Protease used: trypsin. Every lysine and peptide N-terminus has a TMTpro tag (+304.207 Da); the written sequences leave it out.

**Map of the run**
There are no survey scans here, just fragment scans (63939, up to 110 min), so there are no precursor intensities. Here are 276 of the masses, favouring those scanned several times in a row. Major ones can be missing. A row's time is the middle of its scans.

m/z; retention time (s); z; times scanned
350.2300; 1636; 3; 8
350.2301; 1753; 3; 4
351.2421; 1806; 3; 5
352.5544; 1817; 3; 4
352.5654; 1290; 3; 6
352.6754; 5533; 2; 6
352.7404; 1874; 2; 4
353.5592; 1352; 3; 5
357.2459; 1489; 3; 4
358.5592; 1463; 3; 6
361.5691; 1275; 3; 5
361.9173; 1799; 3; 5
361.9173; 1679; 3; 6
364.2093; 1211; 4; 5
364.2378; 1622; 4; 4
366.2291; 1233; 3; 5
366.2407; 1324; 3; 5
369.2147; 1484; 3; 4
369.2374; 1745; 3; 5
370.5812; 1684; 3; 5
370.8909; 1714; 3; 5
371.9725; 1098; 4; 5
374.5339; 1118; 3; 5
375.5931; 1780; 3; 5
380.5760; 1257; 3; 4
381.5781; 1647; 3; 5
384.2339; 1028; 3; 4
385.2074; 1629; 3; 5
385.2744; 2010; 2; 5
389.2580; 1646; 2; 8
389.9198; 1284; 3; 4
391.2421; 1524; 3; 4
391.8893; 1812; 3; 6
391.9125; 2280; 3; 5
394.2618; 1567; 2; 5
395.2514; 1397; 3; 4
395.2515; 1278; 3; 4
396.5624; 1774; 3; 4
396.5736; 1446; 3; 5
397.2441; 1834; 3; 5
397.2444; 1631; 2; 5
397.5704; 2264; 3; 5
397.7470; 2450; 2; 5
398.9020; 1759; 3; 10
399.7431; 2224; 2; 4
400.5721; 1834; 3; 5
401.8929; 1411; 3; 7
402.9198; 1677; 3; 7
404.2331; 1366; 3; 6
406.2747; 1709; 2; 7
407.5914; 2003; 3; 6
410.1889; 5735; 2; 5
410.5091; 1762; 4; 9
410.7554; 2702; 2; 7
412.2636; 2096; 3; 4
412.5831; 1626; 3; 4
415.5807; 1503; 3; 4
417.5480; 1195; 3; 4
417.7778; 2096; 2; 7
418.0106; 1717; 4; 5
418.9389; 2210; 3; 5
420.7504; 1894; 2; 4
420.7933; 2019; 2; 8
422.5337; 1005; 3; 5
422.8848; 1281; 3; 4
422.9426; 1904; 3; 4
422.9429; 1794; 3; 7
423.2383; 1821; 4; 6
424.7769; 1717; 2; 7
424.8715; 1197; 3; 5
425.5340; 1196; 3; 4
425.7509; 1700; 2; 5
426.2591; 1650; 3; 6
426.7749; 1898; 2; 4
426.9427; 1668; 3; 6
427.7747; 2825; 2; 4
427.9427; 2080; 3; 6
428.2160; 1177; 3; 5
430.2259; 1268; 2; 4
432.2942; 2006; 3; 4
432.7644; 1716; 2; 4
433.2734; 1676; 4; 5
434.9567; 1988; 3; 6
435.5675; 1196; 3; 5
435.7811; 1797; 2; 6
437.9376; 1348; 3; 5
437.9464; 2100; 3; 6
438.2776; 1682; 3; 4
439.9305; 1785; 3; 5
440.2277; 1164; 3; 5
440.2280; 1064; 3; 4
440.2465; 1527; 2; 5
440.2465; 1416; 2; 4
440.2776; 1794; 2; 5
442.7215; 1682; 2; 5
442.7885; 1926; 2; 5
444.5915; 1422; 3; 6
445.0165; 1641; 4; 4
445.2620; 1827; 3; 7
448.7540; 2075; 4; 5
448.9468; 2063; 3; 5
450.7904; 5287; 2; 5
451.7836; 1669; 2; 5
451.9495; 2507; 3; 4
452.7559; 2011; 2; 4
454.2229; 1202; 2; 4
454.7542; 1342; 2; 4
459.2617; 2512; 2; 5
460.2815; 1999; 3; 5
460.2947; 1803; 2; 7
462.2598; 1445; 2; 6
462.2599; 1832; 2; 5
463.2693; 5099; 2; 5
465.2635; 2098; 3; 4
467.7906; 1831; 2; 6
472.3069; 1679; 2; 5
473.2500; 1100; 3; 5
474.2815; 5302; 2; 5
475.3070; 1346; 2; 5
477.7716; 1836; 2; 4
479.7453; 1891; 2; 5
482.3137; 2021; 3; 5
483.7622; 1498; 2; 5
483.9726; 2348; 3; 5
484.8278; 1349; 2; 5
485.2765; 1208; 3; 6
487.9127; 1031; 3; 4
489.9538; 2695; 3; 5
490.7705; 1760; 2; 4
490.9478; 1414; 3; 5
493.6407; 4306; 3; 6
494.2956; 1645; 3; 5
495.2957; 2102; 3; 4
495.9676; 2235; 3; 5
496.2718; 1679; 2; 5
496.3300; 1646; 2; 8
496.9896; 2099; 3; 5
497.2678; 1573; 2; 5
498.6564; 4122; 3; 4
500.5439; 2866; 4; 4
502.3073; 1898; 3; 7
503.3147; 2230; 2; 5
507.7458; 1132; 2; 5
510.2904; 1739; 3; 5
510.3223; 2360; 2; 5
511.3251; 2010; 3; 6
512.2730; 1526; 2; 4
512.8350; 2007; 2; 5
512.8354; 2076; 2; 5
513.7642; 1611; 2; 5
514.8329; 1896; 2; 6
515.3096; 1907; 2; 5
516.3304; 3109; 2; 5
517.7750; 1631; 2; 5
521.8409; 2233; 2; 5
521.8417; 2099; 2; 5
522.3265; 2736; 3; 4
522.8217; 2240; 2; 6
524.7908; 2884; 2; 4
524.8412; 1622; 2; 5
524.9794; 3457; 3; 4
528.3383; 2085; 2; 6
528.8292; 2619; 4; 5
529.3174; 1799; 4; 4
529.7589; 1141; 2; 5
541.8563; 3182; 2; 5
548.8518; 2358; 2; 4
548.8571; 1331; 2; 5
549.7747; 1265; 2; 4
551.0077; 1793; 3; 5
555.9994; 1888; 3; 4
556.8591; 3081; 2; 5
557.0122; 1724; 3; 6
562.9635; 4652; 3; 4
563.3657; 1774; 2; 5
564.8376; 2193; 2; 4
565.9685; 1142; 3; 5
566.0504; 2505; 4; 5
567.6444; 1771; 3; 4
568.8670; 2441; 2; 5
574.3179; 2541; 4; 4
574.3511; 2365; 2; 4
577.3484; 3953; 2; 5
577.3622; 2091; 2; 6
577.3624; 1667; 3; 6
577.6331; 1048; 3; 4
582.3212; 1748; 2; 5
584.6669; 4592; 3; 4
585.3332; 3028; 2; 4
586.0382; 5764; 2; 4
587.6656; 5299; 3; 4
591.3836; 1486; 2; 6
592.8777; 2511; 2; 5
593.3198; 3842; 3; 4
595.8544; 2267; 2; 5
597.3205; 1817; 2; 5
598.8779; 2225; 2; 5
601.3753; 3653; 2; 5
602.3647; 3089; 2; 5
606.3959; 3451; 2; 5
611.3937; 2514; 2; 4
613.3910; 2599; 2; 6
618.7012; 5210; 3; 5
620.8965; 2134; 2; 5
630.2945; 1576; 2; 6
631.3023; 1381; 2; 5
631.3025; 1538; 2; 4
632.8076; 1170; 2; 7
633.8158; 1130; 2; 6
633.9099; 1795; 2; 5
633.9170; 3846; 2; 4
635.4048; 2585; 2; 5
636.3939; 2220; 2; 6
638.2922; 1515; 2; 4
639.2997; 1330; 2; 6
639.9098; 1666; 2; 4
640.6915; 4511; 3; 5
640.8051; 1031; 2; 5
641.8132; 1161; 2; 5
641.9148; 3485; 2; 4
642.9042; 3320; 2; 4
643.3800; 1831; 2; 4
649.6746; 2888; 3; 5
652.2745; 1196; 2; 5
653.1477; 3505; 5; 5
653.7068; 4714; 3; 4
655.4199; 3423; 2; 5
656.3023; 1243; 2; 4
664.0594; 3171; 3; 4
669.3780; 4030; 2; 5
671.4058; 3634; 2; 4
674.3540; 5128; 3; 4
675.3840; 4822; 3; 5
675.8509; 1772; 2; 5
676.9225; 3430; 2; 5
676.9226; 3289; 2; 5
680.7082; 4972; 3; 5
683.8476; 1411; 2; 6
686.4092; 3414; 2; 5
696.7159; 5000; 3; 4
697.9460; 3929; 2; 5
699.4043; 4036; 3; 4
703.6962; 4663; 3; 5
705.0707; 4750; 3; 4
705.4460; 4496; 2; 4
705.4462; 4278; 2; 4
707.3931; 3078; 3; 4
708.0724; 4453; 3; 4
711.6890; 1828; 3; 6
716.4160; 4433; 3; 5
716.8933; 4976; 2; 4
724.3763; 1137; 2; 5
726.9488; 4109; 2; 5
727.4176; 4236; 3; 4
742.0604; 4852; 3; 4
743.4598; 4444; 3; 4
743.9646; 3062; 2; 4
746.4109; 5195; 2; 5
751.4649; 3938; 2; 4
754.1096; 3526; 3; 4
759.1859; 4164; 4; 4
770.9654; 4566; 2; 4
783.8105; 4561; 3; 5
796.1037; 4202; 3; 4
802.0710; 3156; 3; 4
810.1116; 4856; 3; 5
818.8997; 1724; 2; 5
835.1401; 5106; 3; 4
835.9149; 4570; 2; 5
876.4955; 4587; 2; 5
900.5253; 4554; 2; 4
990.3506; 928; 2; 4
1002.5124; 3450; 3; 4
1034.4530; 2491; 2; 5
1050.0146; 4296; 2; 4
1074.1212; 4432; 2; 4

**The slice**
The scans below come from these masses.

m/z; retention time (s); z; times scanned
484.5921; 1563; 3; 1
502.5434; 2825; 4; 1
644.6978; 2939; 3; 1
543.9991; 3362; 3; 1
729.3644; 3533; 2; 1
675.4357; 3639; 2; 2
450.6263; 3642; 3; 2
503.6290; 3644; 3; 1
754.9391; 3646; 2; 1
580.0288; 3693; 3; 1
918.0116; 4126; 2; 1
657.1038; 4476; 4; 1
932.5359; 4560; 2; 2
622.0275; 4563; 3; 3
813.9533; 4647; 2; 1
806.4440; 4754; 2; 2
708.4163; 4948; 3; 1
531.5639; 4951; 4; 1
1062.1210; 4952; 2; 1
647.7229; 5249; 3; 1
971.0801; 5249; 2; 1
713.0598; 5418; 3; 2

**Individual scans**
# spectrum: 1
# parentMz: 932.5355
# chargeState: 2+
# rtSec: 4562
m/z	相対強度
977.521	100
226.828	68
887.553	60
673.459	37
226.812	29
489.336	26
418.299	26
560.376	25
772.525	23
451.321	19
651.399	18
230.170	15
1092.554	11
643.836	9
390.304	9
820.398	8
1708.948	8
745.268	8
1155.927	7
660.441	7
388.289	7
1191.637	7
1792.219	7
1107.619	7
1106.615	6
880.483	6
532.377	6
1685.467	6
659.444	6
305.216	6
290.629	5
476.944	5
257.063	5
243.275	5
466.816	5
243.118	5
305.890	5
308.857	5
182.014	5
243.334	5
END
Rank 1: LAALVDPGGDAEK - 0.99
Annotated peaks: tag ion (305.216), a1 (390.304), b1 (418.299), y1 (451.321), b2 (489.336), a3 (532.377), b3 (560.376), y3 (651.399), b4 (673.459), b5 (772.525), y6 (880.483), b6 (887.553), y7 (977.521), y8 (1092.554), y9 (1191.637)

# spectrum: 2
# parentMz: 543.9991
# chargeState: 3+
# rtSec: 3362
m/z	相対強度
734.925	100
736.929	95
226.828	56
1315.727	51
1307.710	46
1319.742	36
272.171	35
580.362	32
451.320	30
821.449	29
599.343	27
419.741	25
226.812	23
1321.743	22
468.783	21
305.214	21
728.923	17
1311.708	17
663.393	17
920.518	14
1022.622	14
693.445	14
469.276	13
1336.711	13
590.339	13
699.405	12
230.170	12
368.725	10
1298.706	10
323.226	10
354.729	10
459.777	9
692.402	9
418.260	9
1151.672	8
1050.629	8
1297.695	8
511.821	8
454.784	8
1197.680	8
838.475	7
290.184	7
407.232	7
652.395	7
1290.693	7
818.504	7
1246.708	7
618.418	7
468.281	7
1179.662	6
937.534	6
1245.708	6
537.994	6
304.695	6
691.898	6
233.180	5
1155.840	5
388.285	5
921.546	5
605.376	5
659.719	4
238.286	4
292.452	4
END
Rank 1: FRTEVIEK - 0.99
Annotated peaks: b2++ (304.695), tag ion (305.214), b4++ (419.741), y1 (451.320), b5++ (469.276), prec-H2O+++ (537.994), y2 (580.362), b7++ (590.339), b3-NH3 (692.402), y3 (693.445), b4-NH3 (821.449), b4 (838.475), b5-NH3 (920.518), y5 (921.546), b5 (937.534), b6 (1050.629), a7 (1151.672), b7 (1179.662)

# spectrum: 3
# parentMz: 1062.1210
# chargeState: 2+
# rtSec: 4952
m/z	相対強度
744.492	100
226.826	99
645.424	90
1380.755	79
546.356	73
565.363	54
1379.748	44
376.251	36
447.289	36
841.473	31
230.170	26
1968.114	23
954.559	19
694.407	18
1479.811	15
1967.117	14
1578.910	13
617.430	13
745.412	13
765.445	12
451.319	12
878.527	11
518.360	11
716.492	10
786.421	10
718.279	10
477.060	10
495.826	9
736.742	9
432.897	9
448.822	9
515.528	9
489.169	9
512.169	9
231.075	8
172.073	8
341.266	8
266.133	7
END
Rank 1: AAVVVPDNVLFEGGK - 0.99
Annotated peaks: b1 (376.251), b2 (447.289), y1 (451.319), a3 (518.360), b3 (546.356), y3 (565.363), a4 (617.430), b4 (645.424), y4 (694.407), b5 (744.492), y5 (841.473), y6 (954.559), y10 (1379.748)

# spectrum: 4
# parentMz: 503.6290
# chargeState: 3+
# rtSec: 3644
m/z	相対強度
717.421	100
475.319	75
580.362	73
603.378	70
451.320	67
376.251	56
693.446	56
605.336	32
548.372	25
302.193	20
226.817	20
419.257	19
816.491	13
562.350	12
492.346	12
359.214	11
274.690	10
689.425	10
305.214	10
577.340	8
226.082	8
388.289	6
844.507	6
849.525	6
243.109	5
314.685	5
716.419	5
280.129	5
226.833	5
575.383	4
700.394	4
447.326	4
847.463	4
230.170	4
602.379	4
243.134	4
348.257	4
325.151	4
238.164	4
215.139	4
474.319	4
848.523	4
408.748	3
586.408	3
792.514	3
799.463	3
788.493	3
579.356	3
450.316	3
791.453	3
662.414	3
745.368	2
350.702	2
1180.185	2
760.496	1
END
Rank 1: NWIENPK - 0.99
Annotated peaks: y2++ (274.690), tag ion (305.214), b1 (419.257), y1 (451.320), y2 (548.372), a2 (577.340), b2 (605.336), y3 (662.414), y4 (791.453), b4 (847.463)

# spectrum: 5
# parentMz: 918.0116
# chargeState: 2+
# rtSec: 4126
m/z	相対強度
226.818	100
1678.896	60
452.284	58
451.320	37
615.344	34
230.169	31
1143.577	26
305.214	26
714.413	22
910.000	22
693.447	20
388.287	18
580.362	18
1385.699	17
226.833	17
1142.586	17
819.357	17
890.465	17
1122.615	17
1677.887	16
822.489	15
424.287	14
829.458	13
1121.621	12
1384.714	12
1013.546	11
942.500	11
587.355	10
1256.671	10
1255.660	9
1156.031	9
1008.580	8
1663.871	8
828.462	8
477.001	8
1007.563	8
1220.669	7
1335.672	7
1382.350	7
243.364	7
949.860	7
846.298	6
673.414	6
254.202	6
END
Rank 1: FYVNNAELEK - 0.99
Annotated peaks: tag ion (305.214), a1 (424.287), y1 (451.320), b1 (452.284), y2 (580.362), a2 (587.355), b2 (615.344), y3 (693.447), b3 (714.413), y4 (822.489), b4 (828.462), b5 (942.500), y6 (1007.563), b6 (1013.546), y7 (1121.621), b7 (1142.586), y8 (1220.669), b8 (1255.660), b8 M+1 (1256.671), b9 (1384.714)

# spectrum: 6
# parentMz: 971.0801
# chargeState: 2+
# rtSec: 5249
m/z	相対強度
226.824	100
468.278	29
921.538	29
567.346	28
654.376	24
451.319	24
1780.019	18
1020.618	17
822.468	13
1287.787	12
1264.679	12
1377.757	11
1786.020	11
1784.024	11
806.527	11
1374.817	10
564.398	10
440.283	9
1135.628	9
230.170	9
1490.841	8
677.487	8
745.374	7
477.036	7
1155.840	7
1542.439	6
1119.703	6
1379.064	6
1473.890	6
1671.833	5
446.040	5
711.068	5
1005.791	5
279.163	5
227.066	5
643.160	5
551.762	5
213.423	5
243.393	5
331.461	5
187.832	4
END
Rank 1: YVSPAVVDELLK - 0.99
Annotated peaks: a1 (440.283), y1 (451.319), b1 (468.278), y2 (564.398), b2 (567.346), b3 (654.376), y3 (677.487), y4 (806.527), b5 (822.468), b6 (921.538), b7 (1020.618), y7 (1119.703), b8 (1135.628), b9 (1264.679), y9 (1287.787), y10 (1374.817), b10 (1377.757), y11 (1473.890), b11 (1490.841)

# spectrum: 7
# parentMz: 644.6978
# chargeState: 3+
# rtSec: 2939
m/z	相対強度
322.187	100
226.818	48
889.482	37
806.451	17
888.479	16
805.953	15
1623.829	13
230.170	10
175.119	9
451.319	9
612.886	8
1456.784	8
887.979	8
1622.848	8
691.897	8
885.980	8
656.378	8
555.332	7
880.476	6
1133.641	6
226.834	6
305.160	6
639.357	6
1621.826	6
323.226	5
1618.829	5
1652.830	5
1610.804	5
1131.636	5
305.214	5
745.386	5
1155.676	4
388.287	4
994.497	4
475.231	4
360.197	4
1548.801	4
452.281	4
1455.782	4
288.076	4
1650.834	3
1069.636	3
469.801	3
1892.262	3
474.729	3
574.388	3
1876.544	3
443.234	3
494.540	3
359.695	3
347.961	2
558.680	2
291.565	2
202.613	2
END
Rank 1: SKNGNTTAIDFR - 0.99
Annotated peaks: y1 (175.119), y2-NH3 (305.160), tag ion (305.214), y2 (322.187), b3++ (469.801), b5++ (555.332), b7++ (656.378), b8++ (691.897), b10++ (805.953), b10++ M+1 (806.451), y9 (994.497)

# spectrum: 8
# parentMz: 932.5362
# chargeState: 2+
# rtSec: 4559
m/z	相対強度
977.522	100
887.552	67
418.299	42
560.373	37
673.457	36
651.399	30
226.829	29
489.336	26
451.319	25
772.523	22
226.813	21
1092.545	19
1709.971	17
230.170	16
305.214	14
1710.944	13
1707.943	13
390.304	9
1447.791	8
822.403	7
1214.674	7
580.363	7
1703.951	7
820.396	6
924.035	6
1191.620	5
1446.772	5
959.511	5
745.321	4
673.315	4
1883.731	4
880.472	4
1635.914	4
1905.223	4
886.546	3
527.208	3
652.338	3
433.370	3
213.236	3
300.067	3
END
The same precursor as scan 1 and at about the same time. The peaks in common include scan 1's b5, b6, y1, y3, y6, y7, y8 and y9.
Rank 1: LAALVDPGGDAEK - 0.99
Annotated peaks: tag ion (305.214), a1 (390.304), b1 (418.299), y1 (451.319), b2 (489.336), PGGDAE internal (527.208), b3 (560.373), y2 (580.363), y3 (651.399), b4 (673.457), b5 (772.523), y6 (880.472), b6 (887.552), y7-H2O (959.511), y7 (977.522), y8 (1092.545), y9 (1191.620), y12 (1446.772)

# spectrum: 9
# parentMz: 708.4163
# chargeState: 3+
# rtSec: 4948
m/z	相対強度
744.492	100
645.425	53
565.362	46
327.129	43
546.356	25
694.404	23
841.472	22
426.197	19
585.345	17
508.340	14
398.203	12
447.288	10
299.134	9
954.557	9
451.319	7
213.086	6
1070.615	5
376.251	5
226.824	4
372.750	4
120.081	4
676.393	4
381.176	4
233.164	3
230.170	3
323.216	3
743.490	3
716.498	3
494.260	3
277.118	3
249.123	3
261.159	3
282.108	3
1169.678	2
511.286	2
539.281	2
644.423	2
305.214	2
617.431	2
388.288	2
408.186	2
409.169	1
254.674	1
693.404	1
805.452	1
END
The same neutral mass as scan 3, at another charge and at about the same time. Recurring here: scan 3's b3, b4, b5, y1, y3, y4, y5 and y6.
Rank 1: AAVVVPDNVLFEGGK - 0.99
Annotated peaks: imm(F) (120.081), PD internal (213.086), LF-CO internal (233.164), FE-CO internal (249.123), y2++ (254.674), LF internal (261.159), FE internal (277.118), tag ion (305.214), PDN internal (327.129), b1 (376.251), VPDN internal (426.197), b2 (447.288), y1 (451.319), y2 (508.340), PDNVL internal (539.281), b3 (546.356), y3 (565.362), a4 (617.431), b4 (645.425), y4-H2O (676.393), y4 (694.404), a5 (716.498), b5 (744.492), y5 (841.472), y6 (954.557), b8 (1070.615), b9 (1169.678)

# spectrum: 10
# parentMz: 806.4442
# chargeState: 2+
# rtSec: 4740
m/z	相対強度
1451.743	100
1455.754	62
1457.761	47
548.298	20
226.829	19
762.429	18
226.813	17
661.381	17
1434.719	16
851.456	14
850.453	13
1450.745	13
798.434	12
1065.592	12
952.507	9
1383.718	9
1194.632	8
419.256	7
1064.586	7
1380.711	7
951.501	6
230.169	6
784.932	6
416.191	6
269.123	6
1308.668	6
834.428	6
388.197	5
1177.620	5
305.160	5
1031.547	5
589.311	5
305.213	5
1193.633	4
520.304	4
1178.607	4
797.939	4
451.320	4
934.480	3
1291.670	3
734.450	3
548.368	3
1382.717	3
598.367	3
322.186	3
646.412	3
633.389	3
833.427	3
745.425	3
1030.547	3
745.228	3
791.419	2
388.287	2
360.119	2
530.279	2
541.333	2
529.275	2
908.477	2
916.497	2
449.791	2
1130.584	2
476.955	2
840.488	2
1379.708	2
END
Rank 1: NEITPGNFIFR - 0.99
Annotated peaks: PGN internal (269.123), y2-NH3 (305.160), tag ion (305.213), y2 (322.186), PGNF internal (416.191), b1 (419.256), a2 (520.304), PGNFI internal (529.275), b2 (548.298), a3 (633.389), b3 (661.381), b4 (762.429), y7-NH3 (833.427), y7 (850.453), y7 M+1 (851.456), b6 (916.497), y8-NH3 (934.480), y8 (951.501), b7 (1030.547), y9 (1064.586), b8 (1177.620), y10 (1193.633)

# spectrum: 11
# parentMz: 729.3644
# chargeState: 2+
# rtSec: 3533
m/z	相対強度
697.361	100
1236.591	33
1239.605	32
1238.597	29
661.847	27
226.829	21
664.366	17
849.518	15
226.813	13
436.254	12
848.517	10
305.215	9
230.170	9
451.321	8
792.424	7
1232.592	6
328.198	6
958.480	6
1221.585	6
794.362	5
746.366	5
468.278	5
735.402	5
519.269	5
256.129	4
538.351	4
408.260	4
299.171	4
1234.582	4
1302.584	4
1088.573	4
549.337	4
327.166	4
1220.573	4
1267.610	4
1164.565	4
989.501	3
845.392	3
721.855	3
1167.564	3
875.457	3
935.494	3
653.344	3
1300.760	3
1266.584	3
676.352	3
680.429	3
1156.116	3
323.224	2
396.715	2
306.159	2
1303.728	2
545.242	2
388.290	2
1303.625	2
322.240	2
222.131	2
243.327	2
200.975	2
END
Rank 1: MLDAGM[+15.9949]NVMR - 0.90
Annotated peaks: tag ion (305.215), y2 (306.159), a1 (408.260), b1 (436.254), y4 (519.269), b2 (549.337), b3 (664.366), prec-CH4SO++ (697.361), b4 (735.402), b5 (792.424), y7 (794.362), y8-CH4SO (845.392), b6-CH4SO (875.457), y9-CH4SO (958.480), b7-CH4SO (989.501), b8-CH4SO (1088.573), b9-NH3 (1266.584)

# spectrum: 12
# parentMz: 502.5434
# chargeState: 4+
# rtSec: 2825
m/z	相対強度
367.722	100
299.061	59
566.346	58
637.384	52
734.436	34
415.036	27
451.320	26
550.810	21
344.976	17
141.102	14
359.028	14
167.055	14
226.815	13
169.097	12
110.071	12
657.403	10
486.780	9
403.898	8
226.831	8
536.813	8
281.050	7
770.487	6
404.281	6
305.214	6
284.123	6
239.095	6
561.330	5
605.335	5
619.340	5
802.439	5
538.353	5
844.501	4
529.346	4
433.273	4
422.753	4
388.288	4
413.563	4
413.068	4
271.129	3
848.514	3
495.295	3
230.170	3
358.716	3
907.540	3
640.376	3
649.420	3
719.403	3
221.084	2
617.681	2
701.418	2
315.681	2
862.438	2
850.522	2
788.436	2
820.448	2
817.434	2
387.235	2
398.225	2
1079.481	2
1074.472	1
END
Rank 1: RSPQAQQHLQQLLR - 0.90
Annotated peaks: imm(H) (110.071), tag ion (305.214), b4++ (387.235), b5++ (422.753), b6++ (486.780), y4 (529.346), b7++ (550.810), b8++ (619.340), y5-NH3 (640.376), y5 (657.403), y6 (770.487), b5 (844.501), y7 (907.540)

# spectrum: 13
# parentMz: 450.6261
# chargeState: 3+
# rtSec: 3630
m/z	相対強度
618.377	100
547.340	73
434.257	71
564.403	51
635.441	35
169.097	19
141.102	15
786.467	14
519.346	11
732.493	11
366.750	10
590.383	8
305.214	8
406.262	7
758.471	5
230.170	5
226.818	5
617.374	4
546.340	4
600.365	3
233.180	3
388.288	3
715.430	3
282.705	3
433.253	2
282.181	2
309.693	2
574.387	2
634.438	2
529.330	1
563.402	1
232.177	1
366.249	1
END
Rank 1: EIAPALK - 0.98
Annotated peaks: AP-CO internal (141.102), AP internal (169.097), IAP internal (282.181), y2++ (282.705), tag ion (305.214), y4++ (366.750), a1 (406.262), b1 (434.257), a2 (519.346), b2-H2O (529.330), b2 (547.340), y2 (564.403), a3 (590.383), b3-H2O (600.365), b3 (618.377), y3 (635.441), b4 (715.430), y4 (732.493), a5 (758.471), b5 (786.467)

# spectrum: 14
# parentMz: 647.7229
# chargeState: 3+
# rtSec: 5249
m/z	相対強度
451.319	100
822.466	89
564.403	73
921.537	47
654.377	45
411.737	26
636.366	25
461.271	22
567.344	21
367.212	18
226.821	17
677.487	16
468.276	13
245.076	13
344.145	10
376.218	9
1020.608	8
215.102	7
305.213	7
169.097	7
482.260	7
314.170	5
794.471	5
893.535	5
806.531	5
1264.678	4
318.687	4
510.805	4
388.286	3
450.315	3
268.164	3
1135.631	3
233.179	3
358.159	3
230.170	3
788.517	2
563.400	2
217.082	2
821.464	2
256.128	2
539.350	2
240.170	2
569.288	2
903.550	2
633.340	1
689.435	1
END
The same neutral mass as scan 6, at another charge and at about the same time. Recurring here: that scan's b6, b7, b8, b9, y1, y2, y3 and y4.
Rank 1: YVSPAVVDELLK - 0.99
Annotated peaks: PA internal (169.097), VD internal (215.102), DE-CO internal (217.082), DE internal (245.076), SPA internal (256.128), PAV internal (268.164), tag ion (305.213), VVD internal (314.170), VDE internal (344.145), DEL internal (358.159), y1 (451.319), b1 (468.276), PAVVD internal (482.260), a2 (539.350), y2 (564.403), b2 (567.344), b3-H2O (636.366), b3 (654.377), y3 (677.487), y4-H2O (788.517), a5 (794.471), y4 (806.531), b5 (822.466), a6 (893.535), y5-H2O (903.550), b6 (921.537), b7 (1020.608), b8 (1135.631), b9 (1264.678)

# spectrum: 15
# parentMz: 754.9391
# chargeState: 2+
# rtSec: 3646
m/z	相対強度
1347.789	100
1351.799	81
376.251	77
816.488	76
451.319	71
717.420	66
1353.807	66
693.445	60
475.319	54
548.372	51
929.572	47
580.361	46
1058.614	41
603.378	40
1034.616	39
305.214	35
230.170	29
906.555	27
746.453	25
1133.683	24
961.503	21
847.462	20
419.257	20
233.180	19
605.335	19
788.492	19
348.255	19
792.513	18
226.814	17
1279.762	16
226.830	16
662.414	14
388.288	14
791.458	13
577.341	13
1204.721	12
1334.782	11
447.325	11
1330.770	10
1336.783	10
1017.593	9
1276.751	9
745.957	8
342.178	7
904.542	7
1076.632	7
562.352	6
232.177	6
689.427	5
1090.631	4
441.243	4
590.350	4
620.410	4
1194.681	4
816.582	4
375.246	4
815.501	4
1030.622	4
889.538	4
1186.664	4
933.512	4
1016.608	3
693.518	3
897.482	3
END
The same neutral mass as scan 4, in a different charge state and at about the same time. The peaks in common include scan 4's b1, b2, b4, y1, y2, y3 and y4.
Rank 1: NWIENPK - 0.99
Annotated peaks: tag ion (305.214), b1 (419.257), y1 (451.319), y2 (548.372), a2 (577.341), b2 (605.335), y3 (662.414), y4 (791.458), b4 (847.462), y5 (904.542), a5 (933.512), b5 (961.503)
Likely interfering peptide: AVQNVLEK (2+, m/z 754.97): b2 (475.319), y2 (580.361), b3 (603.378), y3 (693.445), b4 (717.420), y4 (792.513), b5 (816.488), y5 (906.555), b6 (929.572), y6 (1034.616), b7 (1058.614), y7 (1133.683)

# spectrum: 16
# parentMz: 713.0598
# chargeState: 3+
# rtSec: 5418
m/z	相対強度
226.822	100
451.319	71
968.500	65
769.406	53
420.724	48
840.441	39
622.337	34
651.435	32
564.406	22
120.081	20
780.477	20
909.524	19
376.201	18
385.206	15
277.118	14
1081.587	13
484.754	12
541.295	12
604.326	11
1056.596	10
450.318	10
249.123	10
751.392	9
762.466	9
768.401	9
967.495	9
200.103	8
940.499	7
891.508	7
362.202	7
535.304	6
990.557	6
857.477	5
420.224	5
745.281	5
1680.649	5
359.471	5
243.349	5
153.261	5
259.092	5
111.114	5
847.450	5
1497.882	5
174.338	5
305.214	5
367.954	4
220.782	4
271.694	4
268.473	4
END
Rank 1: TESFAQLFEESLK - 0.99
Annotated peaks: imm(F) (120.081), AQ internal (200.103), FE-CO internal (249.123), EE internal (259.092), FE internal (277.118), tag ion (305.214), y1 (451.319), b2 (535.304), y2 (564.406), b3-H2O (604.326), b3 (622.337), y3 (651.435), b4-H2O (751.392), y4-H2O (762.466), b4 (769.406), y4 (780.477), b5 (840.441), y5-H2O (891.508), y5 (909.524), b6 (968.500), y6 (1056.596), b7 (1081.587)

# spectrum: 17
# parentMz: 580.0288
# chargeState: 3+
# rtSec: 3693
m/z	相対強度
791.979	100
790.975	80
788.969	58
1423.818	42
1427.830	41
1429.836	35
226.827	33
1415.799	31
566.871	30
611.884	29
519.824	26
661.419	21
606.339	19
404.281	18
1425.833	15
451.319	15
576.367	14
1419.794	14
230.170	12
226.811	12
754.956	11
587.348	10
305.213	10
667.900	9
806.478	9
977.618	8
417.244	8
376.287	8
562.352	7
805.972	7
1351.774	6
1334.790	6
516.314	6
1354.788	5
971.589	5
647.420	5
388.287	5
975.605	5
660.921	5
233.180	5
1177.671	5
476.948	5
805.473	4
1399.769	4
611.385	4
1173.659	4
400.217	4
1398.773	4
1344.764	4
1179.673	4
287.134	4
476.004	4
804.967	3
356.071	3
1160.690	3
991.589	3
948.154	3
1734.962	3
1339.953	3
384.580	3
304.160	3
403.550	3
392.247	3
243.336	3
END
Rank 1: VSDKIAVIER - 0.99
Annotated peaks: y2-NH3 (287.134), y2 (304.160), tag ion (305.213), a1 (376.287), y3-NH3 (400.217), b1 (404.281), y3 (417.244), y4 (516.314), b4++ (519.824), y7++ (566.871), b5++ (576.367), y5 (587.348), b3 (606.339), b6++ (611.884), b7++ (661.419), y9++ (667.900), y9 (1334.790)

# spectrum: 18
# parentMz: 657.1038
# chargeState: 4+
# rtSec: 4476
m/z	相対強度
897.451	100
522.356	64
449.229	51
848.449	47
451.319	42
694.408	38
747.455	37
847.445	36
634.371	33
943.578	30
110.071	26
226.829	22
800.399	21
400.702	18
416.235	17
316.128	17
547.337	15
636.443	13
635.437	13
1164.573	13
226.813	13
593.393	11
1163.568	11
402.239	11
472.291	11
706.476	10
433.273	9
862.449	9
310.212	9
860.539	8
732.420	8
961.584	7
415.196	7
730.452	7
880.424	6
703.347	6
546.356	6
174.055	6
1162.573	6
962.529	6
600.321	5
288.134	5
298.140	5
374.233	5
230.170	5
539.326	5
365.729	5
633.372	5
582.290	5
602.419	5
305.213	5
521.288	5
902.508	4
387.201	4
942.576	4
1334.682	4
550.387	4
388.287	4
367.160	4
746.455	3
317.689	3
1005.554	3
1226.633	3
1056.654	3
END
Rank 1: LEFHAPAESIYGFEHAAK - 0.99
Annotated peaks: imm(H) (110.071), PAE internal (298.140), tag ion (305.213), y4++ (365.729), b4++ (416.235), y1 (451.319), y2 (522.356), b2 (547.337), y3 (593.393), b8++ (600.321), b3 (694.408), y4 (730.452), y13++ (862.449), b5 (902.508)
Likely interfering peptide: ESILLTIPPGSQAGQR (3+, m/z 657.71): b2 (521.288), b3 (634.371), y7 (703.347), b4 (747.455), y8 (800.399), b5 (860.539), y9 (897.451), b6 (961.584)

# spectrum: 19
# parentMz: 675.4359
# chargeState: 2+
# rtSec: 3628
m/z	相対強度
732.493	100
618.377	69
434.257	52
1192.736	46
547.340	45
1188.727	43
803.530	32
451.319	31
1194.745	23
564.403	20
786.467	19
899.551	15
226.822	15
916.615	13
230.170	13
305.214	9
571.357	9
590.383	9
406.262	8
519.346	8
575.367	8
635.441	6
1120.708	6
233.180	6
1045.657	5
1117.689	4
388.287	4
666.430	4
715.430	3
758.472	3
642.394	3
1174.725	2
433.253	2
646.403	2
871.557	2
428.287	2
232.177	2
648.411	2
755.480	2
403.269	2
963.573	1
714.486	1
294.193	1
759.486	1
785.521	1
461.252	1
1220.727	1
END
The same neutral mass as scan 13, in a different charge state and at about the same time. Shared peaks include scan 13's b1, b2, b3, b4, b5, y2, y3 and y4.
Rank 1: EIAPALK - 0.99
Annotated peaks: tag ion (305.214), a1 (406.262), b1 (434.257), y1 (451.319), a2 (519.346), b2 (547.340), y2 (564.403), a3 (590.383), b3 (618.377), y3 (635.441), prec-H2O++ (666.430), y4-H2O (714.486), b4 (715.430), y4 (732.493), a5 (758.472), b5 (786.467), y5 (803.530), a6 (871.557), b6 (899.551), y6 (916.615)

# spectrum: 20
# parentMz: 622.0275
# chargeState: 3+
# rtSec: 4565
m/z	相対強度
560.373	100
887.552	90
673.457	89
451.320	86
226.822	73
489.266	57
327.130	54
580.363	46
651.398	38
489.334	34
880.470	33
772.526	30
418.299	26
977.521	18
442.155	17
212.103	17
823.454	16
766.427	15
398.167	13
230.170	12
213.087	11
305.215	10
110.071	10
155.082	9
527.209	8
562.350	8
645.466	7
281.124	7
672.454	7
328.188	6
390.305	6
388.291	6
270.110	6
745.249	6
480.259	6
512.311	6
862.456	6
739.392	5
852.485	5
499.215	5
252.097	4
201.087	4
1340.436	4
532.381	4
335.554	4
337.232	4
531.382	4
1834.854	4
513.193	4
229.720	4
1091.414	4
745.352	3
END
Same neutral mass as scan 8, in a different charge state and at about the same time. Recurring here: scan 8's b4, b5, b6, y1, y2, y3, y6 and y7.
Rank 1: LAALVDPGGDAEK - 0.99
Annotated peaks: PG internal (155.082), AE internal (201.087), PGG internal (212.103), DP internal (213.087), DPG internal (270.110), tag ion (305.215), DPGG internal (327.130), LVD internal (328.188), a1 (390.305), PGGDA internal (398.167), b1 (418.299), y1 (451.320), y7-H2O++ (480.259), y7++ (489.266), b2 (489.334), PGGDAE internal (527.209), a3 (532.381), b3 (560.373), y2-H2O (562.350), y2 (580.363), a4 (645.466), y3 (651.398), b4 (673.457), y4 (766.427), b5 (772.526), y5 (823.454), y6-H2O (862.456), y6 (880.470), b6 (887.552), y7 (977.521)

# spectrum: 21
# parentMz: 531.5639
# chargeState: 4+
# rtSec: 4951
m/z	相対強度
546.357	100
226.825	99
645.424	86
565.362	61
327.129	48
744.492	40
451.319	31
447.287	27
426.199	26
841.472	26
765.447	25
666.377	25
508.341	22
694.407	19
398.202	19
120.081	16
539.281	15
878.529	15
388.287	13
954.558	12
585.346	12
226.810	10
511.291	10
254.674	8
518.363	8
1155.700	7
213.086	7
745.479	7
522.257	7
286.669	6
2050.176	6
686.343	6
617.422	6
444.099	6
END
The same neutral mass as scan 9, at another charge and at about the same time. The peaks in common include scan 9's b5, y1, y2, y2++, y3, y4, y5 and y6.
Rank 1: AAVVVPDNVLFEGGK - 0.99
Annotated peaks: imm(F) (120.081), PD internal (213.086), y2++ (254.674), PDN internal (327.129), VPDN internal (426.199), b2 (447.287), y1 (451.319), y2 (508.341), a3 (518.363), PDNVL internal (539.281), b3 (546.357), y3 (565.362), b4 (645.424), y4 (694.407), b5 (744.492), y5 (841.472), y6 (954.558)

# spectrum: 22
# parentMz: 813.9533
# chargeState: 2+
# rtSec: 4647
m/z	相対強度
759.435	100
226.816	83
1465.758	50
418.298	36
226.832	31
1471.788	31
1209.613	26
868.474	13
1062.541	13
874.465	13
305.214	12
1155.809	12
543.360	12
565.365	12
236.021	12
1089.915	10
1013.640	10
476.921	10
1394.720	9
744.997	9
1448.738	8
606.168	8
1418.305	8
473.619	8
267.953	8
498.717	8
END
Rank 1: LFTSN[+0.9840]SEAAILR - 0.85
Annotated peaks: tag ion (305.214), b1 (418.298), y5 (543.360), b2 (565.365), y7 (759.435), b5 (868.474), y8 (874.465), y10 (1062.541), y11 (1209.613)

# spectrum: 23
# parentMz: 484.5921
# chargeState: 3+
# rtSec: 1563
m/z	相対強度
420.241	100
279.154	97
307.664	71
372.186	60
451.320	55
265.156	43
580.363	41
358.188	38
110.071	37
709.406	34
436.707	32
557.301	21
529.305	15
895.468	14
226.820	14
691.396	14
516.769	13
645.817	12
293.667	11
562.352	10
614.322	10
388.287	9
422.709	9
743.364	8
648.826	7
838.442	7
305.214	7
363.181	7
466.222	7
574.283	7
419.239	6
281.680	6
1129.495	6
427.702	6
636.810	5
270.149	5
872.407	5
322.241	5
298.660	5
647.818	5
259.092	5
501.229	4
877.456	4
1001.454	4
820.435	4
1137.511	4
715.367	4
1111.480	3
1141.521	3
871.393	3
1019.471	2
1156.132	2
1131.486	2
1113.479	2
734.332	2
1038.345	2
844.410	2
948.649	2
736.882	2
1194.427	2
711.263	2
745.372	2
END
Rank 1: DHGEEEK - 0.99
Annotated peaks: imm(H) (110.071), EE internal (259.092), b2-H2O++ (270.149), b2++ (279.154), y2-H2O++ (281.680), b3-H2O++ (298.660), tag ion (305.214), b3++ (307.664), b4-H2O++ (363.181), b4++ (372.186), b1 (420.241), b5-H2O++ (427.702), b5++ (436.707), y1 (451.320), b6++ (501.229), y6++ (516.769), a2 (529.305), b2 (557.301), y2-H2O (562.352), y2 (580.363), b3 (614.322), y3-H2O (691.396), y3 (709.406), a4 (715.367), b4 (743.364), y4-H2O (820.435), y4 (838.442), a5 (844.410), b5 (872.407), y5-H2O (877.456), y5 (895.468), b6 (1001.454)

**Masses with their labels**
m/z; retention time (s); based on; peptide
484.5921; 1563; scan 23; DHGEEEK
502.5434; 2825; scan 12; RSPQAQQHLQQLLR
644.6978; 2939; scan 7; SKNGNTTAIDFR
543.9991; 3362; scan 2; FRTEVIEK
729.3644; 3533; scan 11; MLDAGM[+15.9949]NVMR
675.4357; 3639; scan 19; EIAPALK
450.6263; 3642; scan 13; EIAPALK
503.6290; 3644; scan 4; NWIENPK
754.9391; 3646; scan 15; NWIENPK
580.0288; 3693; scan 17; VSDKIAVIER
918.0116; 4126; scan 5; FYVNNAELEK
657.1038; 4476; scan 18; LEFHAPAESIYGFEHAAK
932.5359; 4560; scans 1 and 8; LAALVDPGGDAEK
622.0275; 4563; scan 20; LAALVDPGGDAEK
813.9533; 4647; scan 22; LFTSN[+0.9840]SEAAILR
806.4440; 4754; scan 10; NEITPGNFIFR
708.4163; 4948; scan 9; AAVVVPDNVLFEGGK
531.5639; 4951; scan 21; AAVVVPDNVLFEGGK
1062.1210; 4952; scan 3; AAVVVPDNVLFEGGK
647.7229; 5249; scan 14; YVSPAVVDELLK
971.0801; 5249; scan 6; YVSPAVVDELLK
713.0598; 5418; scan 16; TESFAQLFEESLK